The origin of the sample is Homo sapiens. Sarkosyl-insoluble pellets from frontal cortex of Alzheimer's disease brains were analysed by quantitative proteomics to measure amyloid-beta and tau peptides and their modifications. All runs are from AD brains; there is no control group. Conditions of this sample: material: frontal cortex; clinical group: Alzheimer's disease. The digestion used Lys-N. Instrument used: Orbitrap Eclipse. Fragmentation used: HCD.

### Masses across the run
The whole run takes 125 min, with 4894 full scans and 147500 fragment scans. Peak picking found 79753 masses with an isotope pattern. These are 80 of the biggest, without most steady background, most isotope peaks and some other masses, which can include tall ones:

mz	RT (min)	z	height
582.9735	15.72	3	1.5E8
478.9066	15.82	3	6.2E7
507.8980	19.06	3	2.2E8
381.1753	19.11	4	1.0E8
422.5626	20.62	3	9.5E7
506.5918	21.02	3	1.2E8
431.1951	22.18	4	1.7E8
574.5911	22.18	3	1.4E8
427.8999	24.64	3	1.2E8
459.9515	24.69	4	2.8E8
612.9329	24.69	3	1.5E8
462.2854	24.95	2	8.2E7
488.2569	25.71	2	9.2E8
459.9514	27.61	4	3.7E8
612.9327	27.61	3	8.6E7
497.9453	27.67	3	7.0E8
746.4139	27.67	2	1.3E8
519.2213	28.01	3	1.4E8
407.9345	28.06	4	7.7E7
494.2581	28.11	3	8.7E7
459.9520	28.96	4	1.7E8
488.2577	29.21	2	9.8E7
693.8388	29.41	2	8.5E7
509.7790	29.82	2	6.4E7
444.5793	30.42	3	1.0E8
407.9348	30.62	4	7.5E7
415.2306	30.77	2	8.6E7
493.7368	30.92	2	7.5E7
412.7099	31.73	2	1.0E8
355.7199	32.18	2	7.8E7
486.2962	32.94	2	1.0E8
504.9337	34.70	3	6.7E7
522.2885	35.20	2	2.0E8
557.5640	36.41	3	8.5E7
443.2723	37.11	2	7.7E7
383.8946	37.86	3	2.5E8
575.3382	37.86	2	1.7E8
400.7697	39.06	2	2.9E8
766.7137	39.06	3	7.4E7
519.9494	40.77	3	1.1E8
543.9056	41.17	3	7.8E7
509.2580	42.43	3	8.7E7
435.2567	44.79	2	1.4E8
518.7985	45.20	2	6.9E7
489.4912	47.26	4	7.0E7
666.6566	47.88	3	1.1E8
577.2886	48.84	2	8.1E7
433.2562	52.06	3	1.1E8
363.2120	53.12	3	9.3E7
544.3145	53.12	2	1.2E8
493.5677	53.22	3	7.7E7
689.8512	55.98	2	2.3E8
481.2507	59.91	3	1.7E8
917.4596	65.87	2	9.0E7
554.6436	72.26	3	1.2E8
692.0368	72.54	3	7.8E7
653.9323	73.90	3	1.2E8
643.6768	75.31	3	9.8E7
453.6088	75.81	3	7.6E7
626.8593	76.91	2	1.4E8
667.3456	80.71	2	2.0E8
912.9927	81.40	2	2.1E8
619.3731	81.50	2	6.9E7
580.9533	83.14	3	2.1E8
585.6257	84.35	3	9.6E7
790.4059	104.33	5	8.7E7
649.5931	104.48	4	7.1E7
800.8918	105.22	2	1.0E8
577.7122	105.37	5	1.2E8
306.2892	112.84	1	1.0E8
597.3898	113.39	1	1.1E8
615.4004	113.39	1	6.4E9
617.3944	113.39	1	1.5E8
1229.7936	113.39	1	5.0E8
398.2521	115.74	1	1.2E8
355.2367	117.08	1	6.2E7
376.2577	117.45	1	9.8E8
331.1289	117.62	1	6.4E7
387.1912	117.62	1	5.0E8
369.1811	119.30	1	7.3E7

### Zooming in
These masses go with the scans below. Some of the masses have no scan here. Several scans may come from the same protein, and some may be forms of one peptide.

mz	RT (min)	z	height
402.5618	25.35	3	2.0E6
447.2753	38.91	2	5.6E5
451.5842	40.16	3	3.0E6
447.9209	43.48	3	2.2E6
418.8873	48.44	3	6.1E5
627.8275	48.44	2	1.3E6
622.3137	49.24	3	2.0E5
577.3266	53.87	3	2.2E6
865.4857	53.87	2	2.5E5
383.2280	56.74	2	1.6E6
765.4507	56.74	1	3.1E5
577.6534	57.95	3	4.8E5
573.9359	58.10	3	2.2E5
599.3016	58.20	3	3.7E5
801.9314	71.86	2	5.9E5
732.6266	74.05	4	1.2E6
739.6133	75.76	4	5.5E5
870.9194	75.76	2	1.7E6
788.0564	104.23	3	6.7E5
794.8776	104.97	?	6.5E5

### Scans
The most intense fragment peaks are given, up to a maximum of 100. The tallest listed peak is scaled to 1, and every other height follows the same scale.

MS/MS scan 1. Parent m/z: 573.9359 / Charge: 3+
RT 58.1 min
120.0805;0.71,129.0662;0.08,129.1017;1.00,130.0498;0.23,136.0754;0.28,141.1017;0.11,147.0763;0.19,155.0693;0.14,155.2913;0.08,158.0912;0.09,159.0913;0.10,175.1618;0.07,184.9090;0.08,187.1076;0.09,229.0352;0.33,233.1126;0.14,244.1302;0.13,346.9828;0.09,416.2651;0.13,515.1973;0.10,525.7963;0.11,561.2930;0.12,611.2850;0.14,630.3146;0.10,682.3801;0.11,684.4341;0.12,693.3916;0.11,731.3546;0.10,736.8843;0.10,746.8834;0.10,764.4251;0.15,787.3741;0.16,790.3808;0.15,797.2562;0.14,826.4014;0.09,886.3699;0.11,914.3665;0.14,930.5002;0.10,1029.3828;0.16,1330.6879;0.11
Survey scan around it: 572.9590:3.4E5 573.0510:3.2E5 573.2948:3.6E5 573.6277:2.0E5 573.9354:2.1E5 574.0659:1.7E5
Best hit: KDYFGLTYRDAENQ, fairly confident, 90%
Ions assigned: 120.08 = Imm-F, 129.07 = y1-H2O, 130.05 = y1-NH3, 136.08 = Imm-Y, 147.08 = y1, 244.13 = b2, 611.29 = b5, 630.31 = b10^2, 787.37 = b13^2

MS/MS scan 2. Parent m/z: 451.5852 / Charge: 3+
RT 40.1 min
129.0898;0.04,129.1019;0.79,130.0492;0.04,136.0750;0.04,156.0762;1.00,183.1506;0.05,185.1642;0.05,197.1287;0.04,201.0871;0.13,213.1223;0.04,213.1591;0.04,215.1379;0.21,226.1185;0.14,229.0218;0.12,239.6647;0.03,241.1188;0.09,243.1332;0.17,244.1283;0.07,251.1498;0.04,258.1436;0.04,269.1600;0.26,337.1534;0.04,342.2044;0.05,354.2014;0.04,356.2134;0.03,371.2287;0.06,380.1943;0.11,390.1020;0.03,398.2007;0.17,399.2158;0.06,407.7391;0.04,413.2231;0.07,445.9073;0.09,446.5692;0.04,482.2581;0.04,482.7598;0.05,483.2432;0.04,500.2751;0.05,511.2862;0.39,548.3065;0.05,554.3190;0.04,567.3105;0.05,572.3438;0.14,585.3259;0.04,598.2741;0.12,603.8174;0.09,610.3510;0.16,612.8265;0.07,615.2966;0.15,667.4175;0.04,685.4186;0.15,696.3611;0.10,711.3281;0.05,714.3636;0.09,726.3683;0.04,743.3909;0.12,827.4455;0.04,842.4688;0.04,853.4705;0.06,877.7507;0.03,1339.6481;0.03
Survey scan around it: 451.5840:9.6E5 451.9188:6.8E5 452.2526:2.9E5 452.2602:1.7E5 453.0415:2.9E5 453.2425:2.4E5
Best hit: KELEDKVIELH, confident, 99%
Ions assigned: 156.08 = y1, 185.16 = int(VI-CO), 213.16 = int(VI), 215.14 = int(EL-CO), 241.12 = b2-NH3, 243.13 = int(EL), 244.13 = int(DK), 251.15 = y2-H2O, 258.14 = b2, 269.16 = y2, 354.20 = b3-NH3, 371.23 = b3, 380.19 = y3-H2O, 398.20 = y3, 413.22 = b7-NH3^2, 445.91 = prec-NH3^3, 482.26 = b4-H2O, 482.76 = y8-H2O^2, 483.24 = b4-NH3, 500.28 = b4, 511.29 = y4, 548.31 = y9^2, 598.27 = b5-NH3, 603.82 = y10-H2O^2, 610.35 = y5, 612.83 = y10^2, 615.30 = b5, 726.37 = b6-NH3, 743.39 = b6, 842.47 = b7, 853.47 = y7

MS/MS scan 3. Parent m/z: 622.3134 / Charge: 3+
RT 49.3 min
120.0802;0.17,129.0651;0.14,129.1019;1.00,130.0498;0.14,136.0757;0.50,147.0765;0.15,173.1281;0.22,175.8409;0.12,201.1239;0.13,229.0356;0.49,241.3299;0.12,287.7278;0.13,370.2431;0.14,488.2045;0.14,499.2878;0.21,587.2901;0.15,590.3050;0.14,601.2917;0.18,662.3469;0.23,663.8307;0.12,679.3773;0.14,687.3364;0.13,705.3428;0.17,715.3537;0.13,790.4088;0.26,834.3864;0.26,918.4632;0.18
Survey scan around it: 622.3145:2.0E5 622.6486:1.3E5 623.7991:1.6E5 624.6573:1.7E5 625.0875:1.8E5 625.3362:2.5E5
Best hit: KQLEYQQLEDDKLSQ, confident, 99%
Ions assigned: 120.08 = b2-H2O^2, 129.07 = y1-H2O, 130.05 = y1-NH3, 136.08 = Imm-Y, 147.08 = y1, 173.13 = int(LS-CO), 201.12 = int(LS), 370.24 = b3, 499.29 = b4, 590.31 = y5, 662.35 = b5, 687.34 = y6-H2O, 705.34 = y6, 790.41 = b6, 834.39 = y7, 918.46 = b7

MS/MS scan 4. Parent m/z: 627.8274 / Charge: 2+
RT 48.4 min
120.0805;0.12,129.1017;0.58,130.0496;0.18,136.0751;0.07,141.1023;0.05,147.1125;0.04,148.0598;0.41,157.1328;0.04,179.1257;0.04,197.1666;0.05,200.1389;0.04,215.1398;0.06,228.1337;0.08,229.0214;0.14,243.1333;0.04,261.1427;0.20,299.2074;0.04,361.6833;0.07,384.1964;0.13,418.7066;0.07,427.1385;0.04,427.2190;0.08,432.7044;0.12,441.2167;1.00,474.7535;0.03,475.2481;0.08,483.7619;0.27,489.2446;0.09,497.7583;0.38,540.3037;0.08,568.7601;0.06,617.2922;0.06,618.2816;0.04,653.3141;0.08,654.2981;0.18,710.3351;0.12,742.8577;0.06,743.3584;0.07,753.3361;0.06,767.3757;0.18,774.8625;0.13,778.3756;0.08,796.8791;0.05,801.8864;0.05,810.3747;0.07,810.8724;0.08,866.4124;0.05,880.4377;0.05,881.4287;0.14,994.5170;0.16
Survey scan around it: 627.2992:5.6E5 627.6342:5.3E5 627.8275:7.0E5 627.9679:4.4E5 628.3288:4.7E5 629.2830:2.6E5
Best hit: KVC(+57.02)EHLNLLE, confident, 99%
Ions assigned: 130.05 = y1-H2O, 148.06 = y1, 200.14 = int(LN-CO), 228.13 = int(LN), 243.13 = y2-H2O, 261.14 = y2, 384.20 = b6^2, 427.14 = int(C(+57.02)EH), 432.70 = b7-NH3^2, 441.22 = b7^2, 489.24 = b8-NH3^2, 497.76 = b8^2, 654.30 = b5, 767.38 = b6, 881.43 = b7, 994.52 = b8

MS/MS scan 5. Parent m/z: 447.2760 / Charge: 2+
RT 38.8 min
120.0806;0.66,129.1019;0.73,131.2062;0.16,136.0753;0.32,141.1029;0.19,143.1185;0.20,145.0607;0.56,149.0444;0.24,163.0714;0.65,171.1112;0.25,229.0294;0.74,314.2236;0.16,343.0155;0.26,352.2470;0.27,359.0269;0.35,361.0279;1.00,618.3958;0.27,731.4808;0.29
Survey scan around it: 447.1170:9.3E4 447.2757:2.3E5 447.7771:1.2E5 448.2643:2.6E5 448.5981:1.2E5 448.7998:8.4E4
Best hit: KKFLTLGS, fairly confident, 90%
Ions assigned: 120.08 = Imm-F, 145.06 = y2-H2O, 163.07 = y2, 618.40 = b5, 731.48 = b6

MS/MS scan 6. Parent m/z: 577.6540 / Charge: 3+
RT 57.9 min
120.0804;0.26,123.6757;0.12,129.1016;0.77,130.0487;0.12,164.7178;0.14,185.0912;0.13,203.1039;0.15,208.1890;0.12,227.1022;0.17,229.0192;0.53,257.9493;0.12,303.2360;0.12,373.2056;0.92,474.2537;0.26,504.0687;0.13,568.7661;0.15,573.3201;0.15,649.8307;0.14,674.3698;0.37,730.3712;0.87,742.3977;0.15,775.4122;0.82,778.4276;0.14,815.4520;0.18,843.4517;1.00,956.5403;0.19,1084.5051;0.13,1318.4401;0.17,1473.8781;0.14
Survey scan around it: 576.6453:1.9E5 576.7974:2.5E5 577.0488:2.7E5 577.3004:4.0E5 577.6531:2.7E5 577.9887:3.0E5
Best hit: KGISQTN(+0.98)LITTVTPEK, leaning, 80% or KGISQ(+0.98)TNLITTVTPEK, doubtful, 10%
Ions assigned for the first candidate: 129.10 = y1-H2O, 227.10 = int(PE), 373.21 = y3, 474.25 = y4, 573.32 = y5, 674.37 = y6, 730.37 = b7, 775.41 = y7, 815.45 = a8, 843.45 = b8, 956.54 = b9

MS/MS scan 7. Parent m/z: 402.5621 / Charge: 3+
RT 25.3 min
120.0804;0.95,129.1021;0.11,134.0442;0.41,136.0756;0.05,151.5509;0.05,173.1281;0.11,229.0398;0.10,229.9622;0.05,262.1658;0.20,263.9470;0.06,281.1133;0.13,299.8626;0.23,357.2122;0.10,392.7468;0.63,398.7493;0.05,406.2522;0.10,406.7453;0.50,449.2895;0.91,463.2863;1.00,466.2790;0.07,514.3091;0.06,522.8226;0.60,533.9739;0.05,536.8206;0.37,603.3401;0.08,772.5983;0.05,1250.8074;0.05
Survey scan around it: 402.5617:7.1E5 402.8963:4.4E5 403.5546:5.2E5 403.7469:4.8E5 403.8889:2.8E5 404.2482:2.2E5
Best hit: KRSRGQVLFD, fairly confident, 90%
Ions assigned: 120.08 = Imm-F, 134.04 = y1, 281.11 = y2, 357.21 = b6^2, 406.75 = b7^2, 463.29 = b8^2, 536.82 = b9^2, 603.34 = prec^2

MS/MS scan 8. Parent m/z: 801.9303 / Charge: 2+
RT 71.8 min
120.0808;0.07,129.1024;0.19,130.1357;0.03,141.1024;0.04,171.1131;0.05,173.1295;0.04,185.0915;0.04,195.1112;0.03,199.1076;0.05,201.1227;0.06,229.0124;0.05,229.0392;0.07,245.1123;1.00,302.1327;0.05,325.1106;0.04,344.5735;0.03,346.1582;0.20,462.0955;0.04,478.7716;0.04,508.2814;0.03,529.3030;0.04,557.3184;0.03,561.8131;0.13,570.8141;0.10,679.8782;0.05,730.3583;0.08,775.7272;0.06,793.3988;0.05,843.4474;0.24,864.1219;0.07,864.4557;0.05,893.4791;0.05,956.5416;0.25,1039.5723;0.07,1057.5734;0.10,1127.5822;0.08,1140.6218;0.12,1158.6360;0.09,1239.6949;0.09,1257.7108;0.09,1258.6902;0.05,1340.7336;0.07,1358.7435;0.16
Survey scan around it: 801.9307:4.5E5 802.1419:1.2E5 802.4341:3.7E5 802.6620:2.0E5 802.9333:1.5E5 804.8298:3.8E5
Best hit: KGISQTN(+0.98)LITTVTPE, leaning, 65% or KGISQ(+0.98)TNLITTVTPE, doubtful, 20%
Ions assigned for the first candidate: 171.11 = int(GI), 173.13 = int(IS-CO), 199.11 = int(TP), 201.12 = int(IS), 245.11 = y2, 346.16 = y3, 478.77 = b9^2, 529.30 = b10^2, 570.81 = b11-H2O^2, 679.88 = b13^2, 843.45 = b8, 956.54 = b9, 1039.57 = b10-H2O, 1057.57 = b10, 1140.62 = b11-H2O, 1158.64 = b11, 1239.69 = b12-H2O, 1257.71 = b12, 1340.73 = b13-H2O, 1358.74 = b13

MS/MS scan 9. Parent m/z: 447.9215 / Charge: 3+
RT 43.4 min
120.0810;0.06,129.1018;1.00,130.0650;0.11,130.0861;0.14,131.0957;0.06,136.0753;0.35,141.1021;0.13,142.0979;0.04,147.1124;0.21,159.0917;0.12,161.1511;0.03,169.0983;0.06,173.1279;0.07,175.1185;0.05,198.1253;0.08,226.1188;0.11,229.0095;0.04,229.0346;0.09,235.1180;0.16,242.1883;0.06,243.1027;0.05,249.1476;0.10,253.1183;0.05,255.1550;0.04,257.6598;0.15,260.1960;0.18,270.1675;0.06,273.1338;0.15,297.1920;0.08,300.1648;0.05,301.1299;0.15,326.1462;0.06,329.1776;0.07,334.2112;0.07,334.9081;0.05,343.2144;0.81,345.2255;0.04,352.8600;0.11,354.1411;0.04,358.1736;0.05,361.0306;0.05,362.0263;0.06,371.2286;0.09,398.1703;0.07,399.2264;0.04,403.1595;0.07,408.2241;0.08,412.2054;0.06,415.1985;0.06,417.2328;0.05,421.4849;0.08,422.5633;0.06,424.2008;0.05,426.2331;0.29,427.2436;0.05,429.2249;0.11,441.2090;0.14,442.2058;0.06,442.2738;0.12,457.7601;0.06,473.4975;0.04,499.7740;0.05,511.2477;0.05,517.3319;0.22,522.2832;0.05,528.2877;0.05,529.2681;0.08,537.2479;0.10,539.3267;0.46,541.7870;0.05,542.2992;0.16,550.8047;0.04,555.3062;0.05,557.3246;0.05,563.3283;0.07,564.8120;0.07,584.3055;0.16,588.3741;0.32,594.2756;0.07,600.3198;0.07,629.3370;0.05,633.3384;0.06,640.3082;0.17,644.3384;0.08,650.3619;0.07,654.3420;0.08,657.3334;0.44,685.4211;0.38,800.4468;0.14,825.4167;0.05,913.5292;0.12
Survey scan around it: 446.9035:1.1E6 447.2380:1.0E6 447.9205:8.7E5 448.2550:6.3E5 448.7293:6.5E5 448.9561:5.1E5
Best hit: KNWLDPAKEIK, confident, 99%
Ions assigned: 129.10 = y1-H2O, 130.09 = y1-NH3, 147.11 = y1, 159.09 = Imm-W, 226.12 = b2-NH3, 260.20 = y2, 297.19 = int(PAK), 334.21 = y6-H2O^2, 343.21 = y6^2, 371.23 = y3-H2O, 415.20 = int(WLD), 426.23 = int(PAKE), 429.22 = b3, 517.33 = y4, 541.79 = b9^2, 542.30 = b4, 588.37 = y5, 629.34 = a5, 640.31 = b5-NH3, 657.33 = b5, 685.42 = y6, 800.45 = y7, 825.42 = b7, 913.53 = y8

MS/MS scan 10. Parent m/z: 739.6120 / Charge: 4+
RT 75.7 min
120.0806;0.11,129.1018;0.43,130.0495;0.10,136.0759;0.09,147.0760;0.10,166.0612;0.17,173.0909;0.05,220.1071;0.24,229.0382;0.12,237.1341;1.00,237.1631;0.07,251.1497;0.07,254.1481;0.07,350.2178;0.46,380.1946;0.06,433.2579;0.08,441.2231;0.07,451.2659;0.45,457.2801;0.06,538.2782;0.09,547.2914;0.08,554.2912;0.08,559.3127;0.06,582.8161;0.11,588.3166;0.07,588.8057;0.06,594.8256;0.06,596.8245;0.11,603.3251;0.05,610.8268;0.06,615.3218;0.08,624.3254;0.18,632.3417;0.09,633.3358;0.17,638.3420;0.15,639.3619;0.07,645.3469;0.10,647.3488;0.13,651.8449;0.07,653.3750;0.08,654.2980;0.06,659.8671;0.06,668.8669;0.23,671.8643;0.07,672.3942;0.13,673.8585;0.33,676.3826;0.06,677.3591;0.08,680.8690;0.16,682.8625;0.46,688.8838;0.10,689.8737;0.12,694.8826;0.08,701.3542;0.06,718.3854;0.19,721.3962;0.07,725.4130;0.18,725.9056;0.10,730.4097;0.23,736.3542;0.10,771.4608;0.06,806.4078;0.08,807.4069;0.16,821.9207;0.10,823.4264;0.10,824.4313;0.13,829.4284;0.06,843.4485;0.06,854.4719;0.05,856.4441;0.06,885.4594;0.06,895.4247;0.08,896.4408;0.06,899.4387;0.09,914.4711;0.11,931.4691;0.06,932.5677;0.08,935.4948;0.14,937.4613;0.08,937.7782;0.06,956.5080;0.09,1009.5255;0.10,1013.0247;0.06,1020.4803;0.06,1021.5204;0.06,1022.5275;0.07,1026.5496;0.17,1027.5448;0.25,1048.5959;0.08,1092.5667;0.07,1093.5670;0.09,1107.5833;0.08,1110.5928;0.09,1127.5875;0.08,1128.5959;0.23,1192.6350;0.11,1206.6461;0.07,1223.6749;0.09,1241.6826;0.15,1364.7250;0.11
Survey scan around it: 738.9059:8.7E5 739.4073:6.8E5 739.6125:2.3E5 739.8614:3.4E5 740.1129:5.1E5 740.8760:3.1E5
Best hit: KVC(+57.02)EHLNLLEKDYFGLTYRDAENQ, fairly confident, 90%
Ions assigned: 120.08 = Imm-F, 130.05 = y1-NH3, 136.08 = Imm-Y, 147.08 = y1, 441.22 = b7^2, 554.29 = b9^2, 654.30 = b5, 673.86 = b11-H2O^2, 682.86 = b11^2, 821.92 = b13^2, 1022.53 = b17-NH3^2, 1107.58 = b9, 1364.73 = b11

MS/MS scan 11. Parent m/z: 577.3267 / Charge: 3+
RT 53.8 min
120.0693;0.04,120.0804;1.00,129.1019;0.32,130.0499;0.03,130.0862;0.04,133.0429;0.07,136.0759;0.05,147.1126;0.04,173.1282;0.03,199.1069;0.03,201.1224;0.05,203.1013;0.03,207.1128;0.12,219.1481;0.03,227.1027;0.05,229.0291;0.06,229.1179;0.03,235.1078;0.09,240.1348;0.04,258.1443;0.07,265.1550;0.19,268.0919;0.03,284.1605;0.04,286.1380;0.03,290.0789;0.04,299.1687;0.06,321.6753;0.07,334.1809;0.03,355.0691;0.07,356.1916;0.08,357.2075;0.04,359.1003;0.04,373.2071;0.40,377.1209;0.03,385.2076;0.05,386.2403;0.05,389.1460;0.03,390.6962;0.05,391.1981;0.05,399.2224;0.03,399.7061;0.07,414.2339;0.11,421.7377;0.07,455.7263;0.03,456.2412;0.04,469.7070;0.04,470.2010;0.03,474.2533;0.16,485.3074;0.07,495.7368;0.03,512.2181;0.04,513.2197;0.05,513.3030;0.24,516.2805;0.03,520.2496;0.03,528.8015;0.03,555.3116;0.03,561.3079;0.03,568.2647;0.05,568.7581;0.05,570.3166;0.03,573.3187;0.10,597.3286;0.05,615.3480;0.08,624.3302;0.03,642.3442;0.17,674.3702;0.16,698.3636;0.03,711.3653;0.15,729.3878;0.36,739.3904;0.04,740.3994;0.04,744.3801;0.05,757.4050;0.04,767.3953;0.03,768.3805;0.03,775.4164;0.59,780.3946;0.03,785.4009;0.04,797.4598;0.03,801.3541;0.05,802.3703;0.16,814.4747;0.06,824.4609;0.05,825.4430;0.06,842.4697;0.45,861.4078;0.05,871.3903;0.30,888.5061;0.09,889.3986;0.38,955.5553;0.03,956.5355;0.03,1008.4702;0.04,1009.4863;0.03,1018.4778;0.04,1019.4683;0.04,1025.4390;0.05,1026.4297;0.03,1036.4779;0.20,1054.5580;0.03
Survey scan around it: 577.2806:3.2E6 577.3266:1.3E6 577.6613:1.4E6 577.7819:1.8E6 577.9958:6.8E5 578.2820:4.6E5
Best hit: KGISQTNLITTVTPEK, confident, 99%
Ions assigned: 129.10 = y1-H2O, 130.09 = y1-NH3, 147.11 = y1, 229.12 = y4-NH3^2, 258.14 = y2-H2O, 299.17 = b6-H2O^2, 356.19 = b7-H2O^2, 373.21 = y3, 386.24 = b4, 399.22 = int(TVTP), 421.74 = b8^2, 456.24 = y4-H2O, 474.25 = y4, 528.80 = b10^2, 555.31 = y5-H2O, 570.32 = b11-H2O^2, 573.32 = y5, 597.33 = b6-H2O, 615.35 = b6, 674.37 = y6, 729.39 = b7, 757.41 = y7-H2O, 775.42 = y7, 814.47 = a8, 824.46 = b8-H2O, 825.44 = b8-NH3, 842.47 = b8, 888.51 = y8, 955.56 = b9

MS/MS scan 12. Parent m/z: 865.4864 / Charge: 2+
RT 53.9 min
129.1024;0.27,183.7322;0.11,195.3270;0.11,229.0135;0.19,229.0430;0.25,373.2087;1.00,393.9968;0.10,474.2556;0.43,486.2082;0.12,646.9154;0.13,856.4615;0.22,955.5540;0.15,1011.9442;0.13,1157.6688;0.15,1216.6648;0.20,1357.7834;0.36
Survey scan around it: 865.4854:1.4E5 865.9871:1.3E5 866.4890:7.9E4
Same neutral mass as scan 11, at another charge and at about the same time. Shared peaks include that scan's b9, y3 and y4.
Best hit: KGISQTNLITTVTPEK, fairly confident, 90%
Ions assigned: 129.10 = y1-H2O, 373.21 = y3, 474.26 = y4, 955.55 = b9, 1157.67 = b11, 1216.66 = y11, 1357.78 = b13

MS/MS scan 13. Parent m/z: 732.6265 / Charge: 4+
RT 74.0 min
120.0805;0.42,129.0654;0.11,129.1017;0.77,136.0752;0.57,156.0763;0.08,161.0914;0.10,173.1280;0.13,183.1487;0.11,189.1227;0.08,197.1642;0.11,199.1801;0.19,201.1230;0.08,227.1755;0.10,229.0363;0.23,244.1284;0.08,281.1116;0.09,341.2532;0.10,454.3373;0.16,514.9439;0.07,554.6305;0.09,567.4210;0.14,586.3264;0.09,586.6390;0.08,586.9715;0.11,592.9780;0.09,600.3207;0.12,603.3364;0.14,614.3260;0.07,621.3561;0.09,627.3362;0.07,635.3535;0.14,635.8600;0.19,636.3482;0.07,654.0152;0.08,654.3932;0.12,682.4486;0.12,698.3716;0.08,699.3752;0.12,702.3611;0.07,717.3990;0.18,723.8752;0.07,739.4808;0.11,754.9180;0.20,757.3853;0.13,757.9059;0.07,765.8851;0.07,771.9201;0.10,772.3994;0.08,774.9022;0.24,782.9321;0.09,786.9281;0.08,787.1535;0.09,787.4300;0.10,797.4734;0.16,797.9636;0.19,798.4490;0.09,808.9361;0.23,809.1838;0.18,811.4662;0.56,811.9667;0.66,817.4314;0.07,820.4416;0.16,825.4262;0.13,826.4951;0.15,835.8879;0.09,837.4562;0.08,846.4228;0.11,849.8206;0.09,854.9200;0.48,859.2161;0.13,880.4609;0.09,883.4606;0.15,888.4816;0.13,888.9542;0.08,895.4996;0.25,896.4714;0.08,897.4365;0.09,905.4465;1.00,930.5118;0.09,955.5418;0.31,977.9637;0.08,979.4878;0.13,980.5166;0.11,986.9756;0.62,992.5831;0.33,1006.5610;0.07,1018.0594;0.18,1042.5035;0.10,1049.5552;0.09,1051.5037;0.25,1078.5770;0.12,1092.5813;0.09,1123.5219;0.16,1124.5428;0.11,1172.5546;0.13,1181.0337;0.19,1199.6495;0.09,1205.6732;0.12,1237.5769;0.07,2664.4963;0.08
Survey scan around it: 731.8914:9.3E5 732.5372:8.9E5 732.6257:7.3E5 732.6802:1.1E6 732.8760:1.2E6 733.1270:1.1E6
Best hit: KVILLDGSEYTC(+57.02)DVEKRSRGQVLFD, confident, 99%
Ions assigned: 120.08 = Imm-F, 136.08 = Imm-Y, 281.11 = y2, 341.25 = b3, 454.34 = b4, 567.42 = b5, 603.34 = y10^2, 682.45 = b6, 717.40 = y12^2, 774.90 = y13^2, 826.50 = b8, 854.92 = y14^2, 905.45 = y15^2, 955.54 = b9, 977.96 = y16-H2O^2, 986.98 = y16^2, 1042.50 = y17-H2O^2, 1051.50 = y17^2, 1123.52 = y19^2, 1181.03 = y20^2, 1205.67 = y10, 1237.58 = y21^2
Probable second peptide in the scan: KAGQTQPNPGILPIQPALTPR, 3+, precursor 733.08. Ions: 614.33 = b6, 654.39 = y6, 979.49 = b10, 992.58 = y9, 1092.58 = b11

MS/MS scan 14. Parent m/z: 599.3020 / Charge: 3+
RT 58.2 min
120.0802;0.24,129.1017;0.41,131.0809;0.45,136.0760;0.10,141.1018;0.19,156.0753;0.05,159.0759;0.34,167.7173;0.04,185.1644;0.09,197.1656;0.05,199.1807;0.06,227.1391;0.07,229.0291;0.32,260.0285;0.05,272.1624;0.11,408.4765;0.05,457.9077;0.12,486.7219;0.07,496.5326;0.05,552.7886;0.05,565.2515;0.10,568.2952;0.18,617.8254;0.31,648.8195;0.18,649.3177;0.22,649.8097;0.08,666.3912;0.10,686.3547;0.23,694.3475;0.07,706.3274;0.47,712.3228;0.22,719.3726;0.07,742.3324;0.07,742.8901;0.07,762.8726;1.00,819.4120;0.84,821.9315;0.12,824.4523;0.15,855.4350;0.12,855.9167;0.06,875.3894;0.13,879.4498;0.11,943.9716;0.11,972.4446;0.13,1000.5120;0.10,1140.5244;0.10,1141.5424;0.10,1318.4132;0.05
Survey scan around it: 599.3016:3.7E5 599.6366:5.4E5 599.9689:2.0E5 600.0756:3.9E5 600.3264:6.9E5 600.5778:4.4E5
Best hit: SALIDRPAPYFERSSS, confident, 99%
Ions assigned: 120.08 = Imm-F, 131.08 = a2, 136.08 = Imm-Y, 159.08 = b2, 272.16 = b3, 486.72 = y8^2, 565.25 = y5, 648.82 = y11^2, 649.32 = y11^2 iso1, 706.33 = y12^2, 712.32 = y6, 762.87 = y13^2, 819.41 = y14^2, 824.45 = b8, 875.39 = y7, 972.44 = y8, 1140.52 = y10

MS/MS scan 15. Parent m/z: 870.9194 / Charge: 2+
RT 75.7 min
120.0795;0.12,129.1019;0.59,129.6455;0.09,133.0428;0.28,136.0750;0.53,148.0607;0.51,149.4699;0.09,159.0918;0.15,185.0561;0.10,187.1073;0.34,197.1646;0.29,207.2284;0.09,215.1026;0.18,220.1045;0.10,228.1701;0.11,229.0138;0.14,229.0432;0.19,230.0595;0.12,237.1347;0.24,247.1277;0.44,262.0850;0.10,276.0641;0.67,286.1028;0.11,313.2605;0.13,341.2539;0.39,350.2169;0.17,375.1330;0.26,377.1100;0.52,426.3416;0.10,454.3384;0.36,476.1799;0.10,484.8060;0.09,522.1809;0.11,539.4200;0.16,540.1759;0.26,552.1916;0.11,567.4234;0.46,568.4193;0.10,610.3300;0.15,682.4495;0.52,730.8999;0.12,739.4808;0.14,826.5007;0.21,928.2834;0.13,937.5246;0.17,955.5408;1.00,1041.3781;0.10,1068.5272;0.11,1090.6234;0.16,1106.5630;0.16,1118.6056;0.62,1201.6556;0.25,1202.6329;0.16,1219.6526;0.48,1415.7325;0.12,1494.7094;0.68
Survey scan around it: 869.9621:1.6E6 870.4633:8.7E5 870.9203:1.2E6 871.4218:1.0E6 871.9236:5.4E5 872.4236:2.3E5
Compared with scan 13, this peptide measures about 1186.65 Da lighter. The peaks in common include scan 13's b3, b4, b5, b6, b8 and b9.
Best hit: KVILLDGSEYTC(+57.02)DVE, confident, 99%
Ions assigned: 133.04 = Imm-C(cam), 136.08 = Imm-Y, 148.06 = y1, 187.11 = int(DV-CO), 215.10 = int(DV), 228.17 = b2, 247.13 = y2, 262.09 = int(TC(+57.02)), 276.06 = int(C(+57.02)D), 313.26 = a3, 341.25 = b3, 375.13 = int(C(+57.02)DV), 377.11 = int(TC(+57.02)D), 426.34 = a4, 454.34 = b4, 476.18 = int(TC(+57.02)DV), 522.18 = y4, 540.18 = int(YTC(+57.02)D), 567.42 = b5, 610.33 = b11^2, 682.45 = b6, 826.50 = b8, 937.52 = b9-H2O, 955.54 = b9, 1041.38 = y9-H2O, 1118.61 = b10, 1201.66 = b11-H2O, 1202.63 = b11-NH3, 1219.65 = b11, 1494.71 = b13

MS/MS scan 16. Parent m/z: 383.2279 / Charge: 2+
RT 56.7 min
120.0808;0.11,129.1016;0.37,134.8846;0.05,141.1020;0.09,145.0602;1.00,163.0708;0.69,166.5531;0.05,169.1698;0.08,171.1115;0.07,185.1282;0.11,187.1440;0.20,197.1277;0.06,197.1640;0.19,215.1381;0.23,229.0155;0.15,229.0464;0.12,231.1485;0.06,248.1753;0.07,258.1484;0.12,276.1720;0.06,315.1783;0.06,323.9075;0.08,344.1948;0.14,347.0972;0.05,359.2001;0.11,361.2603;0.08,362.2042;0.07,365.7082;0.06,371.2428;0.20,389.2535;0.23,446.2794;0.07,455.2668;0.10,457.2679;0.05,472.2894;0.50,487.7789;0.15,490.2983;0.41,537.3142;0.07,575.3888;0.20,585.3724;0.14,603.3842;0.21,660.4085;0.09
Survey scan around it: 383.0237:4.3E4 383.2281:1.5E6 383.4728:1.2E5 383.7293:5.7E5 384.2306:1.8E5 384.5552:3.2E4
Relative to scan 5, this peptide measures about 128.10 Da lighter. Recurring here: that scan's y2. Moved by the same mass: scan 5's b5 to 490.30 (b4 here), b6 to 603.38 (b5 here).
Best hit: KFLTLGS, fairly confident, 85%
Ions assigned: 120.08 = Imm-F, 145.06 = y2-H2O, 163.07 = y2, 171.11 = int(LG), 187.14 = int(LT-CO), 197.13 = int(LT-H2O), 215.14 = int(LT), 248.18 = a2, 258.15 = y3-H2O, 276.17 = b2, 344.19 = int(FLT-H2O), 361.26 = a3, 362.20 = int(FLT), 371.24 = b3-H2O, 389.25 = b3, 472.29 = b4-H2O, 490.30 = b4, 575.39 = a5, 585.37 = b5-H2O, 603.38 = b5, 660.41 = b6

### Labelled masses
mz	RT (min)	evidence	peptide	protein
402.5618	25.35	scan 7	KRSRGQVLFD	EPB41L3
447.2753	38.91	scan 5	KKFLTLGS	EPB41L3
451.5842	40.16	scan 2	KELEDKVIELH	EPB41L3
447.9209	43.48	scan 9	KNWLDPAKEIK	EPB41L3 (or a close relative)
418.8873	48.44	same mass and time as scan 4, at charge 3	KVC(+57.02)EHLNLLE	EPB41L3 (or a close relative)
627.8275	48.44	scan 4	KVC(+57.02)EHLNLLE	EPB41L3 (or a close relative)
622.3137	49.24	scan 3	KQLEYQQLEDDKLSQ	EPB41L3
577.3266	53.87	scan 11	KGISQTNLITTVTPEK	EPB41L3
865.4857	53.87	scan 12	KGISQTNLITTVTPEK	EPB41L3
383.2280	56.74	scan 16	KFLTLGS	EPB41L3 (or a close relative)
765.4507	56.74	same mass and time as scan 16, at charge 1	KFLTLGS	EPB41L3 (or a close relative)
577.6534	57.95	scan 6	KGISQTN(+0.98)LITTVTPEK (site uncertain)	EPB41L3
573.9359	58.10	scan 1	KDYFGLTYRDAENQ	EPB41L3
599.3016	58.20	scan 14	SALIDRPAPYFERSSS	EPB41L3
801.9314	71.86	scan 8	KGISQTN(+0.98)LITTVTPE (site uncertain)	EPB41L3
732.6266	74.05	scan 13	KVILLDGSEYTC(+57.02)DVEKRSRGQVLFD	EPB41L3
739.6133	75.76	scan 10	KVC(+57.02)EHLNLLEKDYFGLTYRDAENQ	EPB41L3
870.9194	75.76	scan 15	KVILLDGSEYTC(+57.02)DVE	EPB41L3
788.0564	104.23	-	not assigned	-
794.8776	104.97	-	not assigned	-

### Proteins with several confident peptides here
- Scans 1, 2, 3, 4, 5, 6, 7, 8, 9, 10, 11, 12, 13, 14, 15 and 16: 14 peptides of Band 4.1-like protein 3 (EPB41L3, Q9Y2J2). These scans cover residues 75-89, 113-172, 261-271, 397-404, 420-435 and 457-472 of its 1087 residues. 3 of the peptides could also come from a close relative.